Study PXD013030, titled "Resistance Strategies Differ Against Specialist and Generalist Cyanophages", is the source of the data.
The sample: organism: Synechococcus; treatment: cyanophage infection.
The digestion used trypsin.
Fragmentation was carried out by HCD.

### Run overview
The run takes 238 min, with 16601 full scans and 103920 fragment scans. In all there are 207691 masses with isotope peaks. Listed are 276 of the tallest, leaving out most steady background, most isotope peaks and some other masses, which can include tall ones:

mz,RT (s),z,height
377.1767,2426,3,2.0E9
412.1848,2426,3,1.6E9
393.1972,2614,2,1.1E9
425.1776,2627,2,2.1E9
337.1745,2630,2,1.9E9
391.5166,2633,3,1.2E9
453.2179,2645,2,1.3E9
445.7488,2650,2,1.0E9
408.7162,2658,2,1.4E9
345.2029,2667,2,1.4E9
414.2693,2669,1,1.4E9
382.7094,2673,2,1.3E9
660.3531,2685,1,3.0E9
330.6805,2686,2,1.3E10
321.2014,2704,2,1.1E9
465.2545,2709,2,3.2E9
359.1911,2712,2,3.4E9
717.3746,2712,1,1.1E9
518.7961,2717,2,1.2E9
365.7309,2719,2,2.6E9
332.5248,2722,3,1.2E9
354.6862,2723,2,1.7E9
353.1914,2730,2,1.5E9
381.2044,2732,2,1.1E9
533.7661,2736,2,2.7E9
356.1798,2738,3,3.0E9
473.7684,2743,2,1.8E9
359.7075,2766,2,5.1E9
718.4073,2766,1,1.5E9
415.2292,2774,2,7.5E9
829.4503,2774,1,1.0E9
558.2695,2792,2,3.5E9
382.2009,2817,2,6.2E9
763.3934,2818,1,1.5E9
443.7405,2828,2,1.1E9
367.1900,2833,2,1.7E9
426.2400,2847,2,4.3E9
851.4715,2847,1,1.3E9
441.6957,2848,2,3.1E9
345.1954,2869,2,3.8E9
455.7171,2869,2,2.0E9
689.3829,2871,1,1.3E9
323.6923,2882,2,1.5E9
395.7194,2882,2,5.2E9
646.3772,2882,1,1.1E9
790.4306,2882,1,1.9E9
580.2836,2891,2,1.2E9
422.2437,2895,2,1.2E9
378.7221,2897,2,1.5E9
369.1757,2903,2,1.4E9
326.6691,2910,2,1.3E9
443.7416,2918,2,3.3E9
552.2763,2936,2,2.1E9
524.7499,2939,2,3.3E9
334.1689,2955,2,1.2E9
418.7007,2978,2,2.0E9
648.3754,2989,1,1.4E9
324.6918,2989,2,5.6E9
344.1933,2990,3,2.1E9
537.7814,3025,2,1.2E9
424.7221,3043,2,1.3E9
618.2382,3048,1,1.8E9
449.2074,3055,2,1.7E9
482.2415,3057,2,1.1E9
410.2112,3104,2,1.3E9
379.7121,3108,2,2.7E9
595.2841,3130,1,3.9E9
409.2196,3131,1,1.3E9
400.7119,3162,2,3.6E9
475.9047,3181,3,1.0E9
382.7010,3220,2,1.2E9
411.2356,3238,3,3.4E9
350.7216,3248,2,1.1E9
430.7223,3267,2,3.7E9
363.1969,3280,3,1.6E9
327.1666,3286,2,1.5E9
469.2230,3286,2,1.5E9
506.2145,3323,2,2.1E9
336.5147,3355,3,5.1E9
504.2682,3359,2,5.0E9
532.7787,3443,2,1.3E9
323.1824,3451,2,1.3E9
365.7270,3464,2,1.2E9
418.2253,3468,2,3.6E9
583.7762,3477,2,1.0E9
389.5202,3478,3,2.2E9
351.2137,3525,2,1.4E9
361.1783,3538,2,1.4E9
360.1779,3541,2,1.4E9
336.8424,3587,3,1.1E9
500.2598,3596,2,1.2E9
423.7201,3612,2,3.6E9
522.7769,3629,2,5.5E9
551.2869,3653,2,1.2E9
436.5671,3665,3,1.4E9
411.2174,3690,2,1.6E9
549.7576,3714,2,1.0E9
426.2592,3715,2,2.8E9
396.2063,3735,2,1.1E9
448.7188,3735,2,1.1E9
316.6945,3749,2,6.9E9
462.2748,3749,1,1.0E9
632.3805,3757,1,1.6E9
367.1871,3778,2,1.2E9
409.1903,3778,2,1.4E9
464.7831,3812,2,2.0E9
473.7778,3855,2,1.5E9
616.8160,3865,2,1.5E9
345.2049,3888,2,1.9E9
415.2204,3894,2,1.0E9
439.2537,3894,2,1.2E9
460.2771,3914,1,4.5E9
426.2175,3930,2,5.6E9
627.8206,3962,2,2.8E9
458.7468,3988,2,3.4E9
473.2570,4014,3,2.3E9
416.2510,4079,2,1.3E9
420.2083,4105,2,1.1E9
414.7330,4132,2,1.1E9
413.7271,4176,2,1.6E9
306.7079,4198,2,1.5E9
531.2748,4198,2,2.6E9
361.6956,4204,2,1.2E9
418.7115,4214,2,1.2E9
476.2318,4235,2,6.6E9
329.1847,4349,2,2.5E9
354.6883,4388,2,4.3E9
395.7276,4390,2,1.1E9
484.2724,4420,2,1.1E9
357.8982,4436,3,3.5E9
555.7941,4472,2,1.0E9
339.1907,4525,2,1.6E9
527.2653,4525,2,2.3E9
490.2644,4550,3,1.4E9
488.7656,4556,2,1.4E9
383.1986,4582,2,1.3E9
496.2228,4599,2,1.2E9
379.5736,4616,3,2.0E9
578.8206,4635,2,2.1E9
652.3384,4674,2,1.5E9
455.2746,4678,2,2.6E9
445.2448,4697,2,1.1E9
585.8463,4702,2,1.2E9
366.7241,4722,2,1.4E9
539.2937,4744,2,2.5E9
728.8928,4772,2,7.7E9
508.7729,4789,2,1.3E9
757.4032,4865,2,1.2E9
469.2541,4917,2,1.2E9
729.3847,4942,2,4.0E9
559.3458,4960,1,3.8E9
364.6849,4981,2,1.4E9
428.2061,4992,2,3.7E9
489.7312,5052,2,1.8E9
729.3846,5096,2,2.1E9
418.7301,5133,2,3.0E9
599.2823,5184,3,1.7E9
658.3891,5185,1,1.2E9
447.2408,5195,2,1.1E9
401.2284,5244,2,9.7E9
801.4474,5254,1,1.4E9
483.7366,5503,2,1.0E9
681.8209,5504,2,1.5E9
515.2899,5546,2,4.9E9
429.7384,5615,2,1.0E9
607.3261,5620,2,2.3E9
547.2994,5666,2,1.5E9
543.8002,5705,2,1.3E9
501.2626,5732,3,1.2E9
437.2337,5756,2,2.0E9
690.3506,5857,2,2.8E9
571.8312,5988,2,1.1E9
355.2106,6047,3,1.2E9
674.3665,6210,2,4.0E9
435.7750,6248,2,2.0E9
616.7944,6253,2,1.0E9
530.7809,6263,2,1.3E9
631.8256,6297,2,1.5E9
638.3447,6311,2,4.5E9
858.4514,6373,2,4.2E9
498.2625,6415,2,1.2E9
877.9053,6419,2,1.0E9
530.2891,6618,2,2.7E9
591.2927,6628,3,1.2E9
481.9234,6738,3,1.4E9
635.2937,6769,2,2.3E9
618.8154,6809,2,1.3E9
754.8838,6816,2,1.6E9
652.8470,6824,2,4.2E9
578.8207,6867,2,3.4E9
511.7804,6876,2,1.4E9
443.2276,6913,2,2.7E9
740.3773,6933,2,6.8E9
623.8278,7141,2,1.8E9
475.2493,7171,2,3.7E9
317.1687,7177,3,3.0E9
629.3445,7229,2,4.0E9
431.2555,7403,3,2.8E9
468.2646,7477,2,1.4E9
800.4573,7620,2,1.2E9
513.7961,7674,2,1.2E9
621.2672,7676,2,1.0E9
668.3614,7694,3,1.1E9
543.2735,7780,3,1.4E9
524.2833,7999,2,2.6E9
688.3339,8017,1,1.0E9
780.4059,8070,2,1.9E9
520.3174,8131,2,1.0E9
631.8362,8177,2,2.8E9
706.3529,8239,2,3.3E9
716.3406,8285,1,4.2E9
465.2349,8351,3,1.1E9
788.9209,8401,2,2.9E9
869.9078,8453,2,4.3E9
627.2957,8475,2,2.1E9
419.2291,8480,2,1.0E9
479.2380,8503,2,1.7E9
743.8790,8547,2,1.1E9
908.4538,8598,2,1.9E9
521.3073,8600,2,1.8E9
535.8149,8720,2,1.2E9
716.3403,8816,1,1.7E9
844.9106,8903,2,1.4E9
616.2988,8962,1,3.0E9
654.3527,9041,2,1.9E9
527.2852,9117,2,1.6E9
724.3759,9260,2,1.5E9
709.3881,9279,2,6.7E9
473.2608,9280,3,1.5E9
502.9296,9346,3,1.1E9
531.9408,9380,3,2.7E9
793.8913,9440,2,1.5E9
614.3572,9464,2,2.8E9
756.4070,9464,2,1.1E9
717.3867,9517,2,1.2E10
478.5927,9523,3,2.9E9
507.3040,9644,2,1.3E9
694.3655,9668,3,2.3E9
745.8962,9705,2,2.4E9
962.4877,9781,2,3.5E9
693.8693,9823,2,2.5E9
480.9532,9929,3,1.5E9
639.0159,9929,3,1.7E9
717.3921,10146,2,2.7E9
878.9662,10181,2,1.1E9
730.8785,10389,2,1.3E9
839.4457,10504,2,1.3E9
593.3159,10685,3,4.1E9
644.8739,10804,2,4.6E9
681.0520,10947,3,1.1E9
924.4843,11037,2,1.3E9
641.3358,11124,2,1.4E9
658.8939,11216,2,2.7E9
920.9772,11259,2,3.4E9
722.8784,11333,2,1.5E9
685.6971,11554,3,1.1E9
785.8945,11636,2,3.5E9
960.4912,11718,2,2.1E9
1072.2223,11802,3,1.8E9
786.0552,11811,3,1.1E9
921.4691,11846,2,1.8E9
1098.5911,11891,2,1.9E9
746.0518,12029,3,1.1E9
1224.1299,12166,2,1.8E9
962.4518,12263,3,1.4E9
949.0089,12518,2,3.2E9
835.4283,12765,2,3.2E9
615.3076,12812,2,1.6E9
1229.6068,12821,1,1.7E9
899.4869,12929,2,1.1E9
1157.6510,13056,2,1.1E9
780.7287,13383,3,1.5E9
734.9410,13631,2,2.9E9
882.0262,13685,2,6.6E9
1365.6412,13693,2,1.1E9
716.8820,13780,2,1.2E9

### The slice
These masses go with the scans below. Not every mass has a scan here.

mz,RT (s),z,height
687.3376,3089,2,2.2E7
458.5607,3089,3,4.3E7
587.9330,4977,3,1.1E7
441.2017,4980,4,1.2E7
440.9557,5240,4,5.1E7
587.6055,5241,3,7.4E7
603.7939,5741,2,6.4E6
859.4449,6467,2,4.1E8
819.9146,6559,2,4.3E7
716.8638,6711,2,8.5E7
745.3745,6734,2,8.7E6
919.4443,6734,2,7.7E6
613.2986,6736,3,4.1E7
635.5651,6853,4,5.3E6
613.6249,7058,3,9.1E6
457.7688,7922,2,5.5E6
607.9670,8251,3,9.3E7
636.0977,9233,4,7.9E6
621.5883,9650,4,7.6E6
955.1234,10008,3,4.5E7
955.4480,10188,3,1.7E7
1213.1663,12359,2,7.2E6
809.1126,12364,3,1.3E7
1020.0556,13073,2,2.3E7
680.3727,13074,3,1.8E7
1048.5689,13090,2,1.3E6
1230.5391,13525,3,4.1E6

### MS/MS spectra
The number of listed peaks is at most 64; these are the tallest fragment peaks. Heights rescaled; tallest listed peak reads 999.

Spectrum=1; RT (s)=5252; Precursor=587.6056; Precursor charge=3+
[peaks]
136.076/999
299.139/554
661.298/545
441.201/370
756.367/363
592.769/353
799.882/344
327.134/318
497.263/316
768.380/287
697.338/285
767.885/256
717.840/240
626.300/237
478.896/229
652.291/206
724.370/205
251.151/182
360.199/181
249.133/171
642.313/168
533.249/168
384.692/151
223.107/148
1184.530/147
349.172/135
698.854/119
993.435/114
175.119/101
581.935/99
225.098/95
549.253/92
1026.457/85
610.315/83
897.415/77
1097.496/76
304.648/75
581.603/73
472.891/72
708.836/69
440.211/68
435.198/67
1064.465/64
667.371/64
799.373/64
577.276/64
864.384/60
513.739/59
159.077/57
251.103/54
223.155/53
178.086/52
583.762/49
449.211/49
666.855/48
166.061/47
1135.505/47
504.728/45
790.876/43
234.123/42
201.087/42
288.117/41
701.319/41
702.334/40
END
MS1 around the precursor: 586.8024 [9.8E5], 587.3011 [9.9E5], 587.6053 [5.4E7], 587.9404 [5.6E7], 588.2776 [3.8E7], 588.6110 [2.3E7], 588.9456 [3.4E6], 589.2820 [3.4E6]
Fragment matches:
mz,ion
175.119,y1 +R
360.199,y3 +NA
497.263,y4 +H
249.133,y4++
626.300,y5 +E
697.338,y6 +A
349.172,y6++
768.380,y7 +A
384.692,y7++
897.415,y8 +E
449.211,y8++
1026.457,y9 +E
513.739,y9++
1097.496,y10 +A
549.253,y10++
1184.530,y11 +S
592.769,y11++
661.298,y12++ +H
441.201,y12+++
717.840,y13++ +L
478.896,y13+++
799.373,y14++ +Y
533.249,y14+++
327.134,b2 +YY
577.276,b4 +LH
864.384,b7 +SAE
993.435,b8 +E
1064.465,b9 +A
1135.505,b10 +A
304.648,y5-H2O++
504.728,y9-H2O++
583.762,y11-H2O++
652.291,y12-H2O++
708.836,y13-H2O++
299.139,a2
581.603,parent-H2O+++
581.935,parent-NH3+++
159.077,internal SA
201.087,internal AE
223.155,internal LH-CO
225.098,internal HS
251.151,internal LH
288.117,internal SAE
136.076,Y immonium
Possible peptides:
1. YYLHSAEEAAEHNAR (prob. 0.99)

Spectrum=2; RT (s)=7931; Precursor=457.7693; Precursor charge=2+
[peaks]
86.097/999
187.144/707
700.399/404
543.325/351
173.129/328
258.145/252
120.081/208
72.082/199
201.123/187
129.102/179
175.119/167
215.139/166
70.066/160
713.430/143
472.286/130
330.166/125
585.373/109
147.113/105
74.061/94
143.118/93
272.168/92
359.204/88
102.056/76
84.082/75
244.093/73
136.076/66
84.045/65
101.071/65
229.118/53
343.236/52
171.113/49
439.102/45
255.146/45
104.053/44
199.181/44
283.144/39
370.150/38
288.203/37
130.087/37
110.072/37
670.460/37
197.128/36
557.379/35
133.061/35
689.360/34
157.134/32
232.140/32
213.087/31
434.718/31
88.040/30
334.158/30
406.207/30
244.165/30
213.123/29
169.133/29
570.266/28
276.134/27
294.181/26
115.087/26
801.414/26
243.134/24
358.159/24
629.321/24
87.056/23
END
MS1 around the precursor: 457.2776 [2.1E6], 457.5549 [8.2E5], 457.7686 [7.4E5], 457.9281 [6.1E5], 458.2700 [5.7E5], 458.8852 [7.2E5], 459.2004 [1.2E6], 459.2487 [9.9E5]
Fragment matches:
mz,ion
175.119,y1 +R
272.168,y2 +P
359.204,y3 +S
472.286,y4 +L
585.373,y5 +L
700.399,y6 +D
215.139,b2 +TL
330.166,b3 +D
255.146,y2-NH3
197.128,b2-H2O
74.061,a1
187.144,a2
173.129,internal LS-CO
201.123,internal LS
229.118,internal LD
70.066,P immonium
86.097,L/I immonium
88.040,D immonium
Possible peptides:
1. TLDLLSPR (prob. 0.99)

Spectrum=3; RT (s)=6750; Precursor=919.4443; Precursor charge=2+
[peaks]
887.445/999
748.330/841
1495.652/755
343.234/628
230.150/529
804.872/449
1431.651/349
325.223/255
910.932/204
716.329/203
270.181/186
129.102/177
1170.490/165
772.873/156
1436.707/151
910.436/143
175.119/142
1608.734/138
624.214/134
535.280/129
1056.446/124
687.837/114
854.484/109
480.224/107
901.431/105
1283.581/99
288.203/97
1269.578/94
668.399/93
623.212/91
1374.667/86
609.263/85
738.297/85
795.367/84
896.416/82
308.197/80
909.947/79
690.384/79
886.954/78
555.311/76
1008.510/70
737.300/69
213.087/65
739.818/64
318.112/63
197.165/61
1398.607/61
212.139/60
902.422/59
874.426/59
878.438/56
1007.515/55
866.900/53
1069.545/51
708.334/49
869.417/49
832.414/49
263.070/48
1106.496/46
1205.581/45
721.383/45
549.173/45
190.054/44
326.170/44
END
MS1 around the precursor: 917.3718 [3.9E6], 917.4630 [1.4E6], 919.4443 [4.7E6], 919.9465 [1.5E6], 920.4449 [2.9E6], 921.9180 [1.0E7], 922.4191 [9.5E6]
Fragment matches:
mz,ion
175.119,y1 +R
480.224,y4 +SAM[Oxidation]
609.263,y5 +E
708.334,y6 +V
795.367,y7 +S
896.416,y8 +T
1056.446,y9 +C[Carbamidomethyl]
1170.490,y10 +N
1283.581,y11 +L
1398.607,y12 +D
1495.652,y13 +P
748.330,y13++
1608.734,y14 +L
804.872,y14++
230.150,b2 +TK
343.234,b3 +L
555.311,b5 +PD
668.399,b6 +L
832.414,y8-CH4SO
1106.496,y10-CH4SO
1431.651,y13-CH4SO
716.329,y13-CH4SO++
739.818,y13-NH3++
772.873,y14-CH4SO++
212.139,b2-H2O
325.223,b3-H2O
887.445,parent-CH4SO++
910.436,parent-H2O++
910.932,parent-NH3++
213.087,internal PD
326.170,internal LPD
Possible peptides:
1. TKLPDLNC[Carbamidomethyl]TSVESAM[Oxidation]R (prob. 0.99)

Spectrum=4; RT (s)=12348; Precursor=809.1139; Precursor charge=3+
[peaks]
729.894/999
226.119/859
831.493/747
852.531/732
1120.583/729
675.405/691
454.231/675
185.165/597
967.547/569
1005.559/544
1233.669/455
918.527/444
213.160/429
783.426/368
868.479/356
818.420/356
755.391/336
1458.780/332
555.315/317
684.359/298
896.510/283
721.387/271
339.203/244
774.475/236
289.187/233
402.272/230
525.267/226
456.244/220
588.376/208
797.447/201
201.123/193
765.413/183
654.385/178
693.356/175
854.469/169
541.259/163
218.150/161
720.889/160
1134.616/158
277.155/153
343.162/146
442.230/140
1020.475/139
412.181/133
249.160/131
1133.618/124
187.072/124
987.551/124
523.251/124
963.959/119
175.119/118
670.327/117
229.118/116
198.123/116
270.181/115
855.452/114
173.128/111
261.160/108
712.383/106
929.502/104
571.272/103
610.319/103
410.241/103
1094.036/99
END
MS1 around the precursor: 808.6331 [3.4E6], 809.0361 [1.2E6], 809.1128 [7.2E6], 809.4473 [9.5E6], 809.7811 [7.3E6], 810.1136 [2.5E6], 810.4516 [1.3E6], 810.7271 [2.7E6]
Fragment matches:
mz,ion
218.150,y2 +AK
289.187,y3 +A
402.272,y4 +L
588.376,y6 +SV
675.405,y7 +S
774.475,y8 +V
831.493,y9 +G
918.527,y10 +S
1005.559,y11 +S
1120.583,y12 +D
1233.669,y13 +L
1458.780,y15 +PQ
729.894,y15++
765.413,y16++ +A
213.160,b2 +LV
456.244,b5 +AGD
555.315,b6 +V
654.385,b7 +V
783.426,b8 +E
896.510,b9 +L
967.547,b10 +A
201.123,y2-NH3
987.551,y11-H2O
720.889,y15-H2O++
721.387,y15-NH3++
185.165,a2
198.123,internal PQ-CO
226.119,internal PQ
229.118,internal VE
339.203,internal PQL
343.162,internal VAGD
410.241,internal LAPQ
454.231,internal PQLD
541.259,internal PQLDS
Possible peptides:
1. LVAGDVVELAPQLDSSGVSSVLAAK (prob. 0.99)

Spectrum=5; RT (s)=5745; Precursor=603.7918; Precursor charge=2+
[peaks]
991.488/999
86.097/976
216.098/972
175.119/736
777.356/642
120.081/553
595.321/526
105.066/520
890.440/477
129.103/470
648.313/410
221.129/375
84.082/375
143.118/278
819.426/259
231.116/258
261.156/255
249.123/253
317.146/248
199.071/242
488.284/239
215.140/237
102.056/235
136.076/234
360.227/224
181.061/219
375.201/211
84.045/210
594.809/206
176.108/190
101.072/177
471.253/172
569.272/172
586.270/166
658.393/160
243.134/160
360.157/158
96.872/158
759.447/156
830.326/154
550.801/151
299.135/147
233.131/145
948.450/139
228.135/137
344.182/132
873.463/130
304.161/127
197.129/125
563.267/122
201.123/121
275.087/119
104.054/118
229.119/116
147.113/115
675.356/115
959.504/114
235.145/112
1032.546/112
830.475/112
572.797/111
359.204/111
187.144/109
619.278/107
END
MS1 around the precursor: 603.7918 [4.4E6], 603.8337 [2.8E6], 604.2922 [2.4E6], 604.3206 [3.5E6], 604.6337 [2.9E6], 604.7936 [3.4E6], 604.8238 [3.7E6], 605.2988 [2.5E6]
Fragment matches:
mz,ion
175.119,y1 +R
304.161,y2 +E
375.201,y3 +A
488.284,y4 +I
648.313,y5 +C[Carbamidomethyl]
777.356,y6 +E
890.440,y7 +L
991.488,y8 +T
216.098,b2 +SQ
317.146,b3 +T
471.253,y4-NH3
199.071,b2-NH3
299.135,b3-H2O
344.182,internal TLE
84.045,E-H2O immonium
86.097,L/I immonium
101.072,Q immonium
102.056,E immonium
Possible peptides:
1. SQTLEC[Carbamidomethyl]IAER (prob. 0.99)

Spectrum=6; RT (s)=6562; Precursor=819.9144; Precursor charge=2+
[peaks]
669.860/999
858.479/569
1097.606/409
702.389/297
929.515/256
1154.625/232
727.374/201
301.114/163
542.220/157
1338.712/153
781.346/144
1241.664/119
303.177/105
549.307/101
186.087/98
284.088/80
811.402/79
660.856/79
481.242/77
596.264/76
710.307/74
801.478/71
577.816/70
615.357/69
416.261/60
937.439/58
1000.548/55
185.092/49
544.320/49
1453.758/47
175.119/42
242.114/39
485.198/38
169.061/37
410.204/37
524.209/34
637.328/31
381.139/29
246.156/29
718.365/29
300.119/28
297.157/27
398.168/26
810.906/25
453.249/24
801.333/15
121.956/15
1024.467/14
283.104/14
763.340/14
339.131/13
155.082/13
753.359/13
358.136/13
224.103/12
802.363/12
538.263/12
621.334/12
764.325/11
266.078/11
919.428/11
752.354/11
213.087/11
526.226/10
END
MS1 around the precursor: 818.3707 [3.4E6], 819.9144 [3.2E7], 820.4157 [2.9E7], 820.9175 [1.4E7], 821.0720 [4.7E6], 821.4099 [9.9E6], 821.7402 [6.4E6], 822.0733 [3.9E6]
Fragment matches:
mz,ion
175.119,y1 +R
246.156,y2 +A
303.177,y3 +G
416.261,y4 +L
544.320,y5 +Q
615.357,y6 +A
702.389,y7 +S
858.479,y9 +GV
929.515,y10 +A
1000.548,y11 +A
1097.606,y12 +P
549.307,y12++
1154.625,y13 +G
577.816,y13++
1241.664,y14 +S
621.334,y14++
1338.712,y15 +P
669.860,y15++
727.374,y16++ +D
186.087,b2 +GQ
301.114,b3 +D
398.168,b4 +P
485.198,b5 +S
542.220,b6 +G
710.307,b8 +PA
781.346,b9 +A
937.439,b11 +GV
1024.467,b12 +S
660.856,y15-H2O++
718.365,y16-H2O++
169.061,b2-NH3
283.104,b3-H2O
284.088,b3-NH3
381.139,b4-NH3
524.209,b6-H2O
763.340,b9-H2O
764.325,b9-NH3
919.428,b11-H2O
810.906,parent-H2O++
811.402,parent-NH3++
155.082,internal GP
185.092,internal PS
213.087,internal DP
224.103,internal PSG-H2O
242.114,internal PSG
297.157,internal GPAA
300.119,internal DPS
410.204,internal PSGPA
481.242,internal PSGPAA
Possible peptides:
1. GQDPSGPAAGVSAQLGAR (prob. 0.99)

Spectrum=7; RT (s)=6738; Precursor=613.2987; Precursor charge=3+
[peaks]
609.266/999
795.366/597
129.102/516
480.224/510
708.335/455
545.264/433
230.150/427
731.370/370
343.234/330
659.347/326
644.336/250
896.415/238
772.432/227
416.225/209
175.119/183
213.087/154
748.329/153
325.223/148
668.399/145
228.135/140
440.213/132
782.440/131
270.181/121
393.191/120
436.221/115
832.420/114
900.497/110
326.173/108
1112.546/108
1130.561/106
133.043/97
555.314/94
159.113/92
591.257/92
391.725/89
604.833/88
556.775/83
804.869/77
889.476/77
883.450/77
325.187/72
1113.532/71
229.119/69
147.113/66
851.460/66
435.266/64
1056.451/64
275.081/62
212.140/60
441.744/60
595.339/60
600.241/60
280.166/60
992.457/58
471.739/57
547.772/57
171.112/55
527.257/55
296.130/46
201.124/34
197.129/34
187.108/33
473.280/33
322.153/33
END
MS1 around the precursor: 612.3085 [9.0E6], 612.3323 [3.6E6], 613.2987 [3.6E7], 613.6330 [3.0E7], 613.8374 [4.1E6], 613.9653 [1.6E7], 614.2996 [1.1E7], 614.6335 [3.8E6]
Same neutral mass as scan 3, at another charge and at about the same time. The peaks in common include that scan's y4, y5, y6, y7, y8, y9, y13++ and y14++.
Fragment matches:
mz,ion
175.119,y1 +R
322.153,y2 +M[Oxidation]
393.191,y3 +A
480.224,y4 +S
609.266,y5 +E
708.335,y6 +V
795.366,y7 +S
896.415,y8 +T
1056.451,y9 +C[Carbamidomethyl]
748.329,y13++
804.869,y14++ +L
230.150,b2 +TK
343.234,b3 +L
555.314,b5 +PD
668.399,b6 +L
782.440,b7 +N
391.725,b7++
471.739,b8++ +C[Carbamidomethyl]
1130.561,b10 +TS
416.225,y4-CH4SO
545.264,y5-CH4SO
591.257,y5-H2O
296.130,y5-H2O++
644.336,y6-CH4SO
731.370,y7-CH4SO
832.420,y8-CH4SO
212.140,b2-H2O
325.223,b3-H2O
1112.546,b10-H2O
1113.532,b10-NH3
556.775,b10-H2O++
159.113,internal SV-CO
187.108,internal SV
201.124,internal DL-CO
213.087,internal PD
228.135,internal LN
229.119,internal DL
275.081,internal NC[Carbamidomethyl]
326.173,internal LPD
440.213,internal PDLN
600.241,internal PDLNC[Carbamidomethyl]
133.043,C(cam) immonium
Possible peptides:
1. TKLPDLNC[Carbamidomethyl]TSVESAM[Oxidation]R (prob. 0.99)

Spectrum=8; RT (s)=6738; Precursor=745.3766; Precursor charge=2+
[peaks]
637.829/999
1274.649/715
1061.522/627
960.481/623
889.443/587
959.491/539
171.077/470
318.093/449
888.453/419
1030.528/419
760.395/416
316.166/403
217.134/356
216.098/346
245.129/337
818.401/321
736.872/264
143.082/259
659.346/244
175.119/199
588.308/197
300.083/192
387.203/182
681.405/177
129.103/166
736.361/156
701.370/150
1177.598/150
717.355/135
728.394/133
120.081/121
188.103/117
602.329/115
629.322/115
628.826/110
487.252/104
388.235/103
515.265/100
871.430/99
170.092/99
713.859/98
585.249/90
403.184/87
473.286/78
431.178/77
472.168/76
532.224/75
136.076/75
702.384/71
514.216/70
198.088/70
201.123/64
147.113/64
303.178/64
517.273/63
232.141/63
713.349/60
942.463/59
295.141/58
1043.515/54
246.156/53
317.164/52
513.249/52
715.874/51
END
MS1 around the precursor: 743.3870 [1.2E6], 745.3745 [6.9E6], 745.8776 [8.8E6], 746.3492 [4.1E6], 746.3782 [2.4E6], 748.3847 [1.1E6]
Fragment matches:
mz,ion
175.119,y1 +R
246.156,y2 +A
388.235,y4 +AA
517.273,y5 +E
588.308,y6 +A
659.346,y7 +A
760.395,y8 +T
888.453,y9 +Q
959.491,y10 +A
1030.528,y11 +A
1177.598,y12 +F
1274.649,y13 +P
637.829,y13++
216.098,b2 +[Carbamidomethyl]-GT
871.430,y9-NH3
942.463,y10-NH3
628.826,y13-H2O++
198.088,b2-H2O
295.141,b3-H2O
513.249,b5-H2O
188.103,a2
143.082,internal AA
217.134,internal PF-CO
245.129,internal PF
316.166,internal PFA
387.203,internal PFAA
515.265,internal PFAAQ
120.081,F immonium
629.322,y13-H2O++ iso1
Possible peptides:
1. [Carbamidomethyl]-GTPFAAQTAAEAAAR (prob. 0.60)

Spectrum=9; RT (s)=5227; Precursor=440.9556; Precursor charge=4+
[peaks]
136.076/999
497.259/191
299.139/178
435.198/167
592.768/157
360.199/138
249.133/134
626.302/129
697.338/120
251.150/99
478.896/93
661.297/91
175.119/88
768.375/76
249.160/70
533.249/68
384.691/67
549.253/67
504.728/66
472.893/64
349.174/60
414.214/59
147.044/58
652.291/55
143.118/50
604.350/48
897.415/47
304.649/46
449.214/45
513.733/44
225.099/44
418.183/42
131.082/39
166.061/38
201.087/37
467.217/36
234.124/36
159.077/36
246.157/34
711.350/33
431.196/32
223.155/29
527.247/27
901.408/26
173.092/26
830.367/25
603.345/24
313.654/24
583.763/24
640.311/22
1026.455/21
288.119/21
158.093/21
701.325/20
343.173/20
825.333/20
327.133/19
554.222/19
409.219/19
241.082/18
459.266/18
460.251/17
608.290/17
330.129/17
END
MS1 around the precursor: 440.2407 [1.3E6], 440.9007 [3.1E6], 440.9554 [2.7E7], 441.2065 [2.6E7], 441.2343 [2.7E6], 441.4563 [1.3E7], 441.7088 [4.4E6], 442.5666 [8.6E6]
The same neutral mass as scan 1, at another charge and at about the same time. The peaks in common include that scan's y8++, y9, y9++, y10++, y11++, y12++, y13+++ and y14+++.
Fragment matches:
mz,ion
175.119,y1 +R
246.157,y2 +A
360.199,y3 +N
497.259,y4 +H
249.133,y4++
626.302,y5 +E
313.654,y5++
697.338,y6 +A
349.174,y6++
768.375,y7 +A
384.691,y7++
897.415,y8 +E
449.214,y8++
1026.455,y9 +E
513.733,y9++
549.253,y10++ +A
592.768,y11++ +S
661.297,y12++ +H
478.896,y13+++ +L
533.249,y14+++ +Y
327.133,b2 +YY
158.093,y1-NH3
343.173,y3-NH3
608.290,y5-H2O
304.649,y5-H2O++
504.728,y9-H2O++
583.763,y11-H2O++
652.291,y12-H2O++
299.139,a2
131.082,internal SA-CO
159.077,internal SA
173.092,internal AE-CO
201.087,internal AE
223.155,internal LH-CO
225.099,internal HS
251.150,internal LH
288.119,internal SAE
330.129,internal AEE
409.219,internal LHSA
414.214,internal YLH
136.076,Y immonium
Possible peptides:
1. YYLHSAEEAAEHNAR (prob. 0.99)

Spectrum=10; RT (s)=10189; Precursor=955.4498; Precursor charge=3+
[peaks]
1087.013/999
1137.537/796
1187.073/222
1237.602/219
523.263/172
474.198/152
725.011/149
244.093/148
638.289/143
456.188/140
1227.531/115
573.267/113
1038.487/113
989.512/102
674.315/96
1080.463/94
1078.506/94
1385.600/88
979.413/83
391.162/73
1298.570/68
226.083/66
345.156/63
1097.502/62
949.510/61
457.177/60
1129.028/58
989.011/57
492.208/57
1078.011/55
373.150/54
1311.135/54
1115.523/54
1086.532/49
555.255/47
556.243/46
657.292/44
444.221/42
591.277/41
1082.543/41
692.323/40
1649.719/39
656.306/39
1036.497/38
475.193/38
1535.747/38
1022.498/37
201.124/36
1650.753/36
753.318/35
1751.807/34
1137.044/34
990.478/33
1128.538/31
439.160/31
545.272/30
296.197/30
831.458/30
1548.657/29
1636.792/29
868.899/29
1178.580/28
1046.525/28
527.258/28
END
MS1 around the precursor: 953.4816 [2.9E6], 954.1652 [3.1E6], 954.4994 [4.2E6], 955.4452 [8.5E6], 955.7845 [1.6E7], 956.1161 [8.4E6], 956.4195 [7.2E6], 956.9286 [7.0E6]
Fragment matches:
mz,ion
523.263,y4
638.289,y5 +D
753.318,y6 +N[Deamidated]
1022.498,y8 +RI
1137.537,y9 +D
868.899,y15++
1038.487,y18++ +PEI
1087.013,y19++ +P
1187.073,y21++ +VT
1237.602,y22++ +T
1311.135,y23++ +F
244.093,b2 +EN
391.162,b3 +F
492.208,b4 +T
591.277,b5 +V
692.323,b6 +T
1078.011,y19-H2O++
1078.506,y19-NH3++
1129.028,y20-NH3++
226.083,b2-H2O
373.150,b3-H2O
474.198,b4-H2O
573.267,b5-H2O
674.315,b6-H2O
201.124,internal TV
Possible peptides:
1. ENFTVTPPEIALNEGDDRIN[Deamidated]DGQYR (prob. 0.60)
2. ENFTVTPPEIALN[Deamidated]EGDDRINDGQYR (prob. 0.30)
Localization is not certain.

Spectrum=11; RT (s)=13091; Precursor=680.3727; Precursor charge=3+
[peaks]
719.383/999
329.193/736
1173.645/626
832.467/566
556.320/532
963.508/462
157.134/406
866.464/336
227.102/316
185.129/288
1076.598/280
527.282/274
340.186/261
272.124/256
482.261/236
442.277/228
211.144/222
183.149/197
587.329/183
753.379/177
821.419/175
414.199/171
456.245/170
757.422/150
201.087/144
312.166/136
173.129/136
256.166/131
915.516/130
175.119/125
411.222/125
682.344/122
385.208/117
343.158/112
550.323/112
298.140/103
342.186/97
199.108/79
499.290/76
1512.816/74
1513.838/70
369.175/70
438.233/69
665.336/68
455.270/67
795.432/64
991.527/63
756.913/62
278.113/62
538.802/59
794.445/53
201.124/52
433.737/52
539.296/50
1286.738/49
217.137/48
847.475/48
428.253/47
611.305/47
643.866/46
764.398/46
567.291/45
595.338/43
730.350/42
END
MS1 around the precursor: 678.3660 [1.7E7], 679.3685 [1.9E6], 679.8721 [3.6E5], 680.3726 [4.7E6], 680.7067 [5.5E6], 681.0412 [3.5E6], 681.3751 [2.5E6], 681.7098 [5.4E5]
Fragment matches:
mz,ion
175.119,y1 +R
329.193,y3 +PG
442.277,y4 +I
556.320,y5 +N
719.383,y6 +Y
832.467,y7 +L
482.261,y8++ +M
538.802,y9++ +L
1173.645,y10 +P
587.329,y10++
1286.738,y11 +L
643.866,y11++
1512.816,y13 +PE
756.913,y13++
185.129,b2 +AI
256.166,b3 +A
385.208,b4 +E
456.245,b5 +A
527.282,b6 +A
753.379,b8 +PE
866.464,b9 +L
963.508,b10 +P
1076.598,b11 +L
312.166,y3-NH3
539.296,y5-NH3
438.233,b5-H2O
157.134,a2
428.253,a5
499.290,a6
183.149,internal LP-CO
199.108,internal PE-CO
201.087,internal AE
211.144,internal LP
227.102,internal PE
272.124,internal AEA
278.113,internal YN
298.140,internal APE
340.186,internal PEL
342.186,internal PLM
369.175,internal EAAP
411.222,internal APEL
455.270,internal LPLM
550.323,internal PELPL
Possible peptides:
1. AIAEAAPELPLMLYNIPGR (prob. 0.99)

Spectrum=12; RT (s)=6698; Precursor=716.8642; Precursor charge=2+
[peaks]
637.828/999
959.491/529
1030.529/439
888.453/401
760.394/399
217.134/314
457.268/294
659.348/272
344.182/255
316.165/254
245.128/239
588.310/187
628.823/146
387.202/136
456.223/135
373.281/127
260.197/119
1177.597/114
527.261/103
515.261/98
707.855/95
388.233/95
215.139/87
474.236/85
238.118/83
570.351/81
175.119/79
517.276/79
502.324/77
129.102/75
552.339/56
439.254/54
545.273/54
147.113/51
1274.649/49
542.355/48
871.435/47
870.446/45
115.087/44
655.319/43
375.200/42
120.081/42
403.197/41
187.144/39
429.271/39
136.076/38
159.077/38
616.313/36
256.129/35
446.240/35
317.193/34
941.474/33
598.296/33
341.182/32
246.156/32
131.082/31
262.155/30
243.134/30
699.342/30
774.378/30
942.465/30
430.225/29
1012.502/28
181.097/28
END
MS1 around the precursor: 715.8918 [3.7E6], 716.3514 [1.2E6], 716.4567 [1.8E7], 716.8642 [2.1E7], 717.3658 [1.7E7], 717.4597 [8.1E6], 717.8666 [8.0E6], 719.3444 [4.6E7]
Fragment matches:
mz,ion
175.119,y1 +R
246.156,y2 +A
317.193,y3 +A
388.233,y4 +A
517.276,y5 +E
588.310,y6 +A
659.348,y7 +A
760.394,y8 +T
888.453,y9 +Q
959.491,y10 +A
1030.529,y11 +A
1177.597,y12 +F
1274.649,y13 +P
637.828,y13++
159.077,b2 +GT
256.129,b3 +P
403.197,b4 +F
474.236,b5 +A
545.273,b6 +A
774.378,b8 +QT
870.446,y9-H2O
871.435,y9-NH3
941.474,y10-H2O
942.465,y10-NH3
628.823,y13-H2O++
238.118,b3-H2O
456.223,b5-H2O
527.261,b6-H2O
655.319,b7-H2O
131.082,a2
375.200,a4
446.240,a5
707.855,parent-H2O++
217.134,internal PF-CO
245.128,internal PF
316.165,internal PFA
387.202,internal PFAA
515.261,internal PFAAQ
616.313,internal PFAAQT
120.081,F immonium
Possible peptides:
1. GTPFAAQTAAEAAAR (prob. 0.99)

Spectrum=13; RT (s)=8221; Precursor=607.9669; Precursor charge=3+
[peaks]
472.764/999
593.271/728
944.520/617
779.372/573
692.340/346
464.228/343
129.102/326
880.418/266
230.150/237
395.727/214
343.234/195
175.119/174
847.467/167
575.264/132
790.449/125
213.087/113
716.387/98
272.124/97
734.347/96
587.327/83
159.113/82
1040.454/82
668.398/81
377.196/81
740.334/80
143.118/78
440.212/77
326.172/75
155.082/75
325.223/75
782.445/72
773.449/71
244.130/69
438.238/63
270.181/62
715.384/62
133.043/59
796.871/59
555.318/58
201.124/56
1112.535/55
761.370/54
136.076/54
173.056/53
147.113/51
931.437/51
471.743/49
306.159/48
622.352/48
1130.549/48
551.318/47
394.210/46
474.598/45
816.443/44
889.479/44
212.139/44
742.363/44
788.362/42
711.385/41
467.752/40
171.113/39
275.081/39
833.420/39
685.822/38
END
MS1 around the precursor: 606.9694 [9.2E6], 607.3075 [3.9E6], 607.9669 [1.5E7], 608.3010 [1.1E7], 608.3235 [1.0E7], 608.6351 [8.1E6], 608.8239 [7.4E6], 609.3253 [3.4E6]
Against scan 3, this peptide measures about 16.00 Da lighter. Shared peaks include scan 3's b2, b3, b5, b6 and y1. Shifted by that mass: that scan's y4 to 464.228, y5 to 593.271, y6 to 692.340, y7 to 779.372, y8 to 880.418.
Fragment matches:
mz,ion
175.119,y1 +R
306.159,y2 +M
377.196,y3 +A
464.228,y4 +S
593.271,y5 +E
692.340,y6 +V
779.372,y7 +S
880.418,y8 +T
1040.454,y9 +C[Carbamidomethyl]
740.334,y13++
796.871,y14++ +L
230.150,b2 +TK
343.234,b3 +L
555.318,b5 +PD
668.398,b6 +L
782.445,b7 +N
471.743,b8++ +C[Carbamidomethyl]
1130.549,b10 +TS
575.264,y5-H2O
761.370,y7-H2O
788.362,y14-NH3++
212.139,b2-H2O
325.223,b3-H2O
1112.535,b10-H2O
213.087,internal PD
275.081,internal NC[Carbamidomethyl]
326.172,internal LPD
440.212,internal PDLN
133.043,C(cam) immonium
Possible peptides:
1. TKLPDLNC[Carbamidomethyl]TSVESAMR (prob. 0.99)
Likely co-fragmented peptide: DGVPGPAAIGFSK/2 at m/z 608.32, with y1 147.113, b2 173.056, b3 272.124, y4 438.238, y5 551.318, y6 622.352, y8 790.449, y9 847.467, y10 944.520

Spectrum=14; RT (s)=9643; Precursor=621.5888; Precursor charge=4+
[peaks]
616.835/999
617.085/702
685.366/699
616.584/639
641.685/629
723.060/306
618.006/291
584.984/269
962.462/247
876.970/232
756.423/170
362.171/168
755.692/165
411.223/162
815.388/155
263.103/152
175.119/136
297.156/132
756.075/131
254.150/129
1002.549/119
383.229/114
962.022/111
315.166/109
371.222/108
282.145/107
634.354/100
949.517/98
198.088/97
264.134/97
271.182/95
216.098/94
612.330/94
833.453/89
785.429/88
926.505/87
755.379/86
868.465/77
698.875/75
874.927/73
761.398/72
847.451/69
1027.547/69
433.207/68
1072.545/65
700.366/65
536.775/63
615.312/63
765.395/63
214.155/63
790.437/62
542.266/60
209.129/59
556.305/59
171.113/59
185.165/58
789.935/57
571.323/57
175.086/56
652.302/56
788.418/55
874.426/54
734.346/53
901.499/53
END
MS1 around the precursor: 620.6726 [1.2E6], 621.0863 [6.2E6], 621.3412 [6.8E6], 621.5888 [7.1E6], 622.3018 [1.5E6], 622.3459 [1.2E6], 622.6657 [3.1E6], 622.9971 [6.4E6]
Fragment matches:
mz,ion
175.119,y1 +R
271.182,y4++ +LPR
371.222,y6++ +AE
789.935,y14++
833.453,y15++ +S
876.970,y16++ +S
584.984,y16+++
926.505,y17++ +V
618.006,y17+++
962.022,y18++ +A
641.685,y18+++
685.366,y19+++ +M
723.060,y20+++ +I
216.098,b2 +QS
315.166,b3 +V
868.465,y16-NH3++
198.088,b2-H2O
297.156,b3-H2O
411.223,b4-NH3
542.266,b5-NH3
616.584,parent-H2O++++
616.835,parent-NH3++++
171.113,internal AV
617.085,parent-NH3++++ iso1
790.437,y14++ iso1
Possible peptides:
1. QSVIMAVSSGLGRPEVEAELPRR as its M+2 isotope (prob. 0.99)

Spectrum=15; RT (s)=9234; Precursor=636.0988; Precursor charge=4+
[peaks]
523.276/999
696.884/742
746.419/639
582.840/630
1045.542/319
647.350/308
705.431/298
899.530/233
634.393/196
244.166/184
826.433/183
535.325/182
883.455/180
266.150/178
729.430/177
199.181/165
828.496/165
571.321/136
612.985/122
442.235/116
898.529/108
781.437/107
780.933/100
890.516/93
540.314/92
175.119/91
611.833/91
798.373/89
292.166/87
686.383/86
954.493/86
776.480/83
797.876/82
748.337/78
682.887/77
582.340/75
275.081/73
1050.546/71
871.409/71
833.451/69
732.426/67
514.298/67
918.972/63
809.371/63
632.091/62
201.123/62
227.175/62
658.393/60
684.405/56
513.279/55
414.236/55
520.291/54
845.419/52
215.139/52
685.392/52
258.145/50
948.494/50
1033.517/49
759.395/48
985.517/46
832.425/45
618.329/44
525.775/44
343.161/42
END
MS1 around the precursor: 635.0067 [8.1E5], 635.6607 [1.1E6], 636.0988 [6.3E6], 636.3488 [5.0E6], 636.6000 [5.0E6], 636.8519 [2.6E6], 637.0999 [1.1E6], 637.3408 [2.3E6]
Fragment matches:
mz,ion
244.166,y2 +PK
535.325,y4 +YK
634.393,y5 +V
705.431,y6 +A
890.516,y8 +NA
1050.546,y9 +C[Carbamidomethyl]
525.775,y9++
513.279,b5
611.833,b11++
647.350,b12++ +A
696.884,b13++ +V
746.419,b14++ +V
826.433,b15++ +C[Carbamidomethyl]
883.455,b16++ +N
918.972,b17++ +A
612.985,b17+++
954.493,b18++ +A
1033.517,y9-NH3
275.081,internal C[Carbamidomethyl]N
292.166,internal YK
Possible peptides:
1. RAVDALPDRLDAVVC[Carbamidomethyl]NAAVYKPK (prob. 0.99)

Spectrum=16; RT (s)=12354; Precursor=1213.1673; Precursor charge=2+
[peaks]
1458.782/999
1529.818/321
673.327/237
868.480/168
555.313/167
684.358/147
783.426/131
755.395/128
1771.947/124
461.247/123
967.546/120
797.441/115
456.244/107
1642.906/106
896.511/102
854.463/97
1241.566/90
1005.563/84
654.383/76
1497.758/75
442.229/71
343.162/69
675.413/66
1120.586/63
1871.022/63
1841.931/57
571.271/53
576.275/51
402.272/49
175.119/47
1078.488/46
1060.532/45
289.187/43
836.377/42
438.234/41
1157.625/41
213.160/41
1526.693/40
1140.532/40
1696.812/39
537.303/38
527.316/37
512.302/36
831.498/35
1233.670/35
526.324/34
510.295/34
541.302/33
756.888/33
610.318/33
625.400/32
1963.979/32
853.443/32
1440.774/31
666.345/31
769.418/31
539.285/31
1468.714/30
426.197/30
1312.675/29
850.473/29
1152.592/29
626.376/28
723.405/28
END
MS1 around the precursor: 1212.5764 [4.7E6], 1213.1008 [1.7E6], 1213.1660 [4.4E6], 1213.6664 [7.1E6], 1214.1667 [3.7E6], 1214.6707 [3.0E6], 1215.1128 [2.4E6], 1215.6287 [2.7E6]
Same neutral mass as scan 4, in a different charge state and at about the same time. Recurring here: scan 4's b10, y3, y4, y9, y11, y12, y13 and y15.
Fragment matches:
mz,ion
289.187,y3 +AAK
402.272,y4 +L
831.498,y9
1005.563,y11 +SS
1120.586,y12 +D
1233.670,y13 +L
1458.782,y15 +PQ
1529.818,y16 +A
1642.906,y17 +L
1771.947,y18 +E
1871.022,y19 +V
213.160,b2 +LV
456.244,b5 +AGD
555.313,b6 +V
654.383,b7 +V
783.426,b8 +E
896.511,b9 +L
967.546,b10 +A
1440.774,y15-H2O
438.234,b5-H2O
537.303,b6-H2O
527.316,a6
343.162,internal VAGD
Possible peptides:
1. LVAGDVVELAPQLDSSGVSSVLAAK (prob. 0.99)

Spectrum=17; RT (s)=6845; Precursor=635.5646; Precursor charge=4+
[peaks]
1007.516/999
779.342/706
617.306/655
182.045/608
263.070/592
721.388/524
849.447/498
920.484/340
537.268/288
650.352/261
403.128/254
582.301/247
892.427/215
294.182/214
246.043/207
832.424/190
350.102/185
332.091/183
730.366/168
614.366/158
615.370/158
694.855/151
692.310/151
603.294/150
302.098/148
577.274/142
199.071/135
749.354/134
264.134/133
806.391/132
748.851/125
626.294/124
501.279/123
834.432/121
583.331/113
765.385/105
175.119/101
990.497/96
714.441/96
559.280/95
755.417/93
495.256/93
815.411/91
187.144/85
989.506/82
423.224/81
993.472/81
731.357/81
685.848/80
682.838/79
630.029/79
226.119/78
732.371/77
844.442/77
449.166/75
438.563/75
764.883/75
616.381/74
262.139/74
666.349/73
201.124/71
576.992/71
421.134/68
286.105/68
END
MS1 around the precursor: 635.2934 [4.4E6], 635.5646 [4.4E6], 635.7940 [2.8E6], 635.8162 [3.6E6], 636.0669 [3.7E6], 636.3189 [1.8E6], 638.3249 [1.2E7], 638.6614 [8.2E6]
Fragment matches:
mz,ion
262.139,y2 +DK
692.310,y6
779.342,y7 +S
892.427,y8 +L
993.472,y9 +T
559.280,b11++
666.349,b13++ +IT
694.855,b14++ +G
730.366,b15++ +A
226.119,b2-H2O
685.848,b14-H2O++
764.883,b16-H2O++
815.411,b17-H2O++
765.385,b16-H2O++ iso1
Possible peptides:
1. DKGSGKEQSISITGASTLSDSEVDK (prob. 0.90)
Likely co-fragmented peptide: DM[Oxidation]SAQALNEFK/2 at m/z 635.29, with b2 263.070, y2 294.182, b3 350.102, y3 423.224, y4 537.268, y5 650.352, y6 721.388, y7 849.447, y8 920.484, y9 1007.516

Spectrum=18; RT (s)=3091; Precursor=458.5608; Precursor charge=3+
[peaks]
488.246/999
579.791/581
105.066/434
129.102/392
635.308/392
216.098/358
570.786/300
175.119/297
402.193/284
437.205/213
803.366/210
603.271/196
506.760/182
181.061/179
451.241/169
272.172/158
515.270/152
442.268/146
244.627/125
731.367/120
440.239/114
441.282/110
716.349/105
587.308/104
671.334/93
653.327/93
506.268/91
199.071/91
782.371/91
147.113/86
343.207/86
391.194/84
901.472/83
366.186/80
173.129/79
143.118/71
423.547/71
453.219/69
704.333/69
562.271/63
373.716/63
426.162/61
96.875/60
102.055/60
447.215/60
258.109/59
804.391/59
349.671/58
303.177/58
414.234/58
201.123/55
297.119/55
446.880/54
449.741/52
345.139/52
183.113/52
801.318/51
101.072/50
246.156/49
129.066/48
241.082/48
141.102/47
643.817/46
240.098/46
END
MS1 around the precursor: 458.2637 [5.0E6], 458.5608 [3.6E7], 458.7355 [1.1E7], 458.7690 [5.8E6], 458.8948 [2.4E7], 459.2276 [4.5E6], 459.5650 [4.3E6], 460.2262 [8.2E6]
Fragment matches:
mz,ion
175.119,y1 +R
391.194,y3 +SE
488.246,y4 +P
244.627,y4++
603.271,y5 +D
731.367,y6 +K
366.186,y6++
901.472,y8 +GL
451.241,y8++
515.270,y9++ +Q
579.791,y10++ +E
643.817,y11++ +Q
216.098,b2 +SQ
345.139,b3 +E
506.268,y9-H2O++
506.760,y9-NH3++
570.786,y10-H2O++
635.308,y11-NH3++
199.071,b2-NH3
240.098,internal QE-H2O
258.109,internal QE
414.234,internal GLKD
101.072,Q immonium
102.055,E immonium
Possible peptides:
1. SQEQGLKDPSER (prob. 0.99)

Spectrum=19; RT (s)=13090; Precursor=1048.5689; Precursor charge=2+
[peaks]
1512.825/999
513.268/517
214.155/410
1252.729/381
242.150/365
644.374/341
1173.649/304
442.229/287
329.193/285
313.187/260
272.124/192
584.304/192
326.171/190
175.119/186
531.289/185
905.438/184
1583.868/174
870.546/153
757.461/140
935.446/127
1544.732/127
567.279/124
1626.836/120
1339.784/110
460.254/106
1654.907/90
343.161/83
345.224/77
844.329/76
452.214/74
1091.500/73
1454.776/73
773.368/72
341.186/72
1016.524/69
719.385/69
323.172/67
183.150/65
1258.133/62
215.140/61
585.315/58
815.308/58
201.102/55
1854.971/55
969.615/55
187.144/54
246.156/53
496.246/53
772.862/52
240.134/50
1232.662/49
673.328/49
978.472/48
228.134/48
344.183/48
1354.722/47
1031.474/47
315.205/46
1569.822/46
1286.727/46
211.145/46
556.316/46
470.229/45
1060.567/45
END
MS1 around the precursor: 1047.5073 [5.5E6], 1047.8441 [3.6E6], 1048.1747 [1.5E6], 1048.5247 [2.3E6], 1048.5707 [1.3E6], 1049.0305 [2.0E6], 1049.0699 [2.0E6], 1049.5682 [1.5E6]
Relative to scan 11, this peptide measures about 57.03 Da heavier. Recurring here: scan 11's y1, y3, y5, y6, y10, y11 and y13. Moved by the same mass: scan 11's b2 to 242.150, b3 to 313.187, b4 to 442.229, b5 to 513.268, b6 to 584.304.
Fragment matches:
mz,ion
175.119,y1 +R
329.193,y3 +PG
556.316,y5 +NI
719.385,y6 +Y
1173.649,y10
1286.727,y11 +L
1512.825,y13 +PE
1583.868,y14 +A
1654.907,y15 +A
1854.971,y17 +AE
242.150,b2 +[Carbamidomethyl]-AI
313.187,b3 +A
442.229,b4 +E
513.268,b5 +A
584.304,b6 +A
214.155,a2
183.150,internal LP-CO
211.145,internal LP
228.134,internal NI
240.134,internal AAP
272.124,internal AEA
343.161,internal AEAA
Possible peptides:
1. [Carbamidomethyl]-AIAEAAPELPLMLYNIPGR (prob. 0.70)

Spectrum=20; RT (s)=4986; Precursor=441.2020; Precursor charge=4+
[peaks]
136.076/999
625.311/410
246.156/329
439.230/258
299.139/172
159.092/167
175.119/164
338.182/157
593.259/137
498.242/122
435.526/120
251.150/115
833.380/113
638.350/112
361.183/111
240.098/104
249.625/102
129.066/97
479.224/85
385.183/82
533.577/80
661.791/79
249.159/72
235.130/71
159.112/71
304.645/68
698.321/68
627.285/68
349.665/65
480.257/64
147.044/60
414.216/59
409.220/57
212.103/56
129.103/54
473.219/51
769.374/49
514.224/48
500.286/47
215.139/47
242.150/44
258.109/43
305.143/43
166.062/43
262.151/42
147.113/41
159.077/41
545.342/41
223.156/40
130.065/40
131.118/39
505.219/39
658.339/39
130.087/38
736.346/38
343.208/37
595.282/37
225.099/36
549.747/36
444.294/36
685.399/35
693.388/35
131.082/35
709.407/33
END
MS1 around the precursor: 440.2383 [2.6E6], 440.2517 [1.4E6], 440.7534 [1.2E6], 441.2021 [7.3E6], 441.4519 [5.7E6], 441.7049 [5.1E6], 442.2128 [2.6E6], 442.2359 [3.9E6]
Relative to scan 1, this peptide measures about 0.98 Da heavier. The peaks in common include that scan's y1. Shifted by that mass, divided by the ion's charge: that scan's y3 to 361.183, y4 to 498.242, y4++ to 249.625, y5 to 627.285, y6 to 698.321.
Fragment matches:
mz,ion
175.119,y1 +R
246.156,y2 +A
361.183,y3 +N[Deamidated]
498.242,y4 +H
249.625,y4++
627.285,y5 +E
698.321,y6 +A
349.665,y6++
385.183,y7++ +A
514.224,y9++ +EE
549.747,y10++ +A
593.259,y11++ +S
661.791,y12++ +H
479.224,y13+++ +L
533.577,y14+++ +Y
305.143,y5-H2O++
505.219,y9-H2O++
299.139,a2
131.082,internal SA-CO
159.077,internal SA
223.156,internal LH-CO
225.099,internal HS
251.150,internal LH
338.182,internal LHS
409.220,internal LHSA
414.216,internal YLH
136.076,Y immonium
Possible peptides:
1. YYLHSAEEAAEHN[Deamidated]AR (prob. 0.99)

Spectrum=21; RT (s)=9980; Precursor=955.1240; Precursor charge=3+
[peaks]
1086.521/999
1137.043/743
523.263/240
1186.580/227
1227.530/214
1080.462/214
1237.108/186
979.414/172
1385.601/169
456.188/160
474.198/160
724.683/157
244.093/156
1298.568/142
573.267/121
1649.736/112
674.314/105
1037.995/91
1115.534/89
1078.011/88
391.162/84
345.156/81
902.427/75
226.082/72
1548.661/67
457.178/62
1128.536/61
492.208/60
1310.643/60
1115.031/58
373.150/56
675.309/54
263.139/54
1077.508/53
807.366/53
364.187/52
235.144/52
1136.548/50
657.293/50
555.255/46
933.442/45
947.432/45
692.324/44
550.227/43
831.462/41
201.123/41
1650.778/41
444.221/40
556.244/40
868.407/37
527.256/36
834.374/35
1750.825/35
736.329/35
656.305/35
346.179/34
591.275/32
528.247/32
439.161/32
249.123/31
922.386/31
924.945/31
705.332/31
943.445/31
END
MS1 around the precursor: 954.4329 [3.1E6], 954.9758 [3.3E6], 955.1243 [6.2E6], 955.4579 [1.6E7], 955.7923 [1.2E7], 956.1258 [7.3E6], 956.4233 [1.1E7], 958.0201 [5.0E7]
Fragment matches:
mz,ion
523.263,y4
1136.548,y9
868.407,y15++
924.945,y16++ +I
1037.995,y18++ +PE
1086.521,y19++ +P
1137.043,y20++ +T
1186.580,y21++ +V
1237.108,y22++ +T
1310.643,y23++ +F
244.093,b2 +EN
391.162,b3 +F
492.208,b4 +T
591.275,b5 +V
692.324,b6 +T
1077.508,y19-H2O++
1078.011,y19-NH3++
226.082,b2-H2O
373.150,b3-H2O
474.198,b4-H2O
573.267,b5-H2O
674.314,b6-H2O
201.123,internal TV
249.123,internal FT
Possible peptides:
1. ENFTVTPPEIALNEGDDRINDGQYR (prob. 0.90)

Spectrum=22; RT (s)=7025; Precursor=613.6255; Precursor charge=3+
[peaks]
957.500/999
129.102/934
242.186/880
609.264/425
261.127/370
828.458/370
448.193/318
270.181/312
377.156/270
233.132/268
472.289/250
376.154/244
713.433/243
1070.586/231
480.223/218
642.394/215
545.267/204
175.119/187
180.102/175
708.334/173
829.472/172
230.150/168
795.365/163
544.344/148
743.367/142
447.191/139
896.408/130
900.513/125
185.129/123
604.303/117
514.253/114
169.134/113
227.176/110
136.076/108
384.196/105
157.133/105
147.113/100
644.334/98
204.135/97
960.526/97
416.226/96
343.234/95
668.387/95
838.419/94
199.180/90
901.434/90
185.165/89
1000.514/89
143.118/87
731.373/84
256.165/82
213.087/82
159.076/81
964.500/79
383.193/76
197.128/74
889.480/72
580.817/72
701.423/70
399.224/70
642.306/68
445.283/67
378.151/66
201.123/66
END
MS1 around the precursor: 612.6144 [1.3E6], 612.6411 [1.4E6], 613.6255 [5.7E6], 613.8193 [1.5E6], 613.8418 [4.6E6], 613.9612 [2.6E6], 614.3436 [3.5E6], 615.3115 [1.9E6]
Compared with scan 7, the neutral mass is about 0.98 Da heavier. Recurring here: scan 7's b2, b3, y1, y4, y5, y6, y7 and y8.
Fragment matches:
mz,ion
175.119,y1 +R
480.223,y4 +SAM[Oxidation]
609.264,y5 +E
708.334,y6 +V
795.365,y7 +S
896.408,y8 +T
230.150,b2 +TK
343.234,b3 +L
416.226,y4-CH4SO
545.267,y5-CH4SO
644.334,y6-CH4SO
Possible peptides:
1. TKLPDLN[Deamidated]C[Carbamidomethyl]TSVESAM[Oxidation]R (prob. 0.85)

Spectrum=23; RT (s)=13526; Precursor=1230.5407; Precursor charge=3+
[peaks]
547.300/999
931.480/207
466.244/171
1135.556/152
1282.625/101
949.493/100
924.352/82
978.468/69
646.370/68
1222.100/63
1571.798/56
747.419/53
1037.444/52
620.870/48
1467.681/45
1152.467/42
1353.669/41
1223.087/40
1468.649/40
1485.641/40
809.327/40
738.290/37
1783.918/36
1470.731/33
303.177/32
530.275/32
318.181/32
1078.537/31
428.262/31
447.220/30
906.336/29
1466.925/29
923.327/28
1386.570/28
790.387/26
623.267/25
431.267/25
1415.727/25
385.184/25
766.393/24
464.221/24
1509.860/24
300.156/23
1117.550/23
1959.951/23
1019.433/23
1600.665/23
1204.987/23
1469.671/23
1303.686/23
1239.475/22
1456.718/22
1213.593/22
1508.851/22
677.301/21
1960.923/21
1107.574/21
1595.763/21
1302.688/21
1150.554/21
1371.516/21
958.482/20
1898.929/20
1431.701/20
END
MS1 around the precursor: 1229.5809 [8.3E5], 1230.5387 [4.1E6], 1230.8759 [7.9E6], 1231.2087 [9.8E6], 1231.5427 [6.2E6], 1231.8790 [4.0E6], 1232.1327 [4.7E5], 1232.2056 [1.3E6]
Fragment matches:
mz,ion
303.177,y2 +QR
547.300,y4 +PF
646.370,y5 +V
747.419,y6 +T
949.493,y7 +W[Oxidation]
1078.537,y8 +E
1135.556,y9 +G
1282.625,y10 +F
1353.669,y11 +A
1595.763,y13 +QN
623.267,b6
738.290,b7 +D
809.327,b8 +A
924.352,b9 +D
1037.444,b10 +I
1152.467,b11 +D
1386.570,b13 +SF
1485.641,b14 +V
1600.665,b15 +D
530.275,y4-NH3
931.480,y7-H2O
466.244,y7-H2O++
1117.550,y9-H2O
906.336,b9-H2O
1019.433,b10-H2O
300.156,internal ADI
Possible peptides:
1. LDSSGYDADIDSFVDSDEYQNAFGEW[Oxidation]TVPFQR (prob. 0.90)

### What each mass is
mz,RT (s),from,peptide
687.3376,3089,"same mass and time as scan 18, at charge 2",SQEQGLKDPSER
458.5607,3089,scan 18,SQEQGLKDPSER
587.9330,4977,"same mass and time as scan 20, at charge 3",YYLHSAEEAAEHN[Deamidated]AR
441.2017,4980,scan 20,YYLHSAEEAAEHN[Deamidated]AR
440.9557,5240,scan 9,YYLHSAEEAAEHNAR
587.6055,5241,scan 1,YYLHSAEEAAEHNAR
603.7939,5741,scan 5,SQTLEC[Carbamidomethyl]IAER
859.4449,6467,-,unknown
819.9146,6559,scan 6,GQDPSGPAAGVSAQLGAR
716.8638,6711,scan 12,GTPFAAQTAAEAAAR
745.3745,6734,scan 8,[Carbamidomethyl]-GTPFAAQTAAEAAAR (uncertain)
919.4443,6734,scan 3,TKLPDLNC[Carbamidomethyl]TSVESAM[Oxidation]R
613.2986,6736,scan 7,TKLPDLNC[Carbamidomethyl]TSVESAM[Oxidation]R
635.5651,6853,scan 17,DKGSGKEQSISITGASTLSDSEVDK
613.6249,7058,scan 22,TKLPDLN[Deamidated]C[Carbamidomethyl]TSVESAM[Oxidation]R
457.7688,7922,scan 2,TLDLLSPR
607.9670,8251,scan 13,TKLPDLNC[Carbamidomethyl]TSVESAMR
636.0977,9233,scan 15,RAVDALPDRLDAVVC[Carbamidomethyl]NAAVYKPK
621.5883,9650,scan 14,QSVIMAVSSGLGRPEVEAELPRR as its M+2 isotope
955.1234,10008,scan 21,ENFTVTPPEIALNEGDDRINDGQYR
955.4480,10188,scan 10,ENFTVTPPEIALNEGDDRIN[Deamidated]DGQYR (site uncertain)
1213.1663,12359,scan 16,LVAGDVVELAPQLDSSGVSSVLAAK
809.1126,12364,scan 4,LVAGDVVELAPQLDSSGVSSVLAAK
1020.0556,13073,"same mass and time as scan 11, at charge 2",AIAEAAPELPLMLYNIPGR
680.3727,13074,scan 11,AIAEAAPELPLMLYNIPGR
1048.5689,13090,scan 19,[Carbamidomethyl]-AIAEAAPELPLMLYNIPGR (uncertain)
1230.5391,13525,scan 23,LDSSGYDADIDSFVDSDEYQNAFGEW[Oxidation]TVPFQR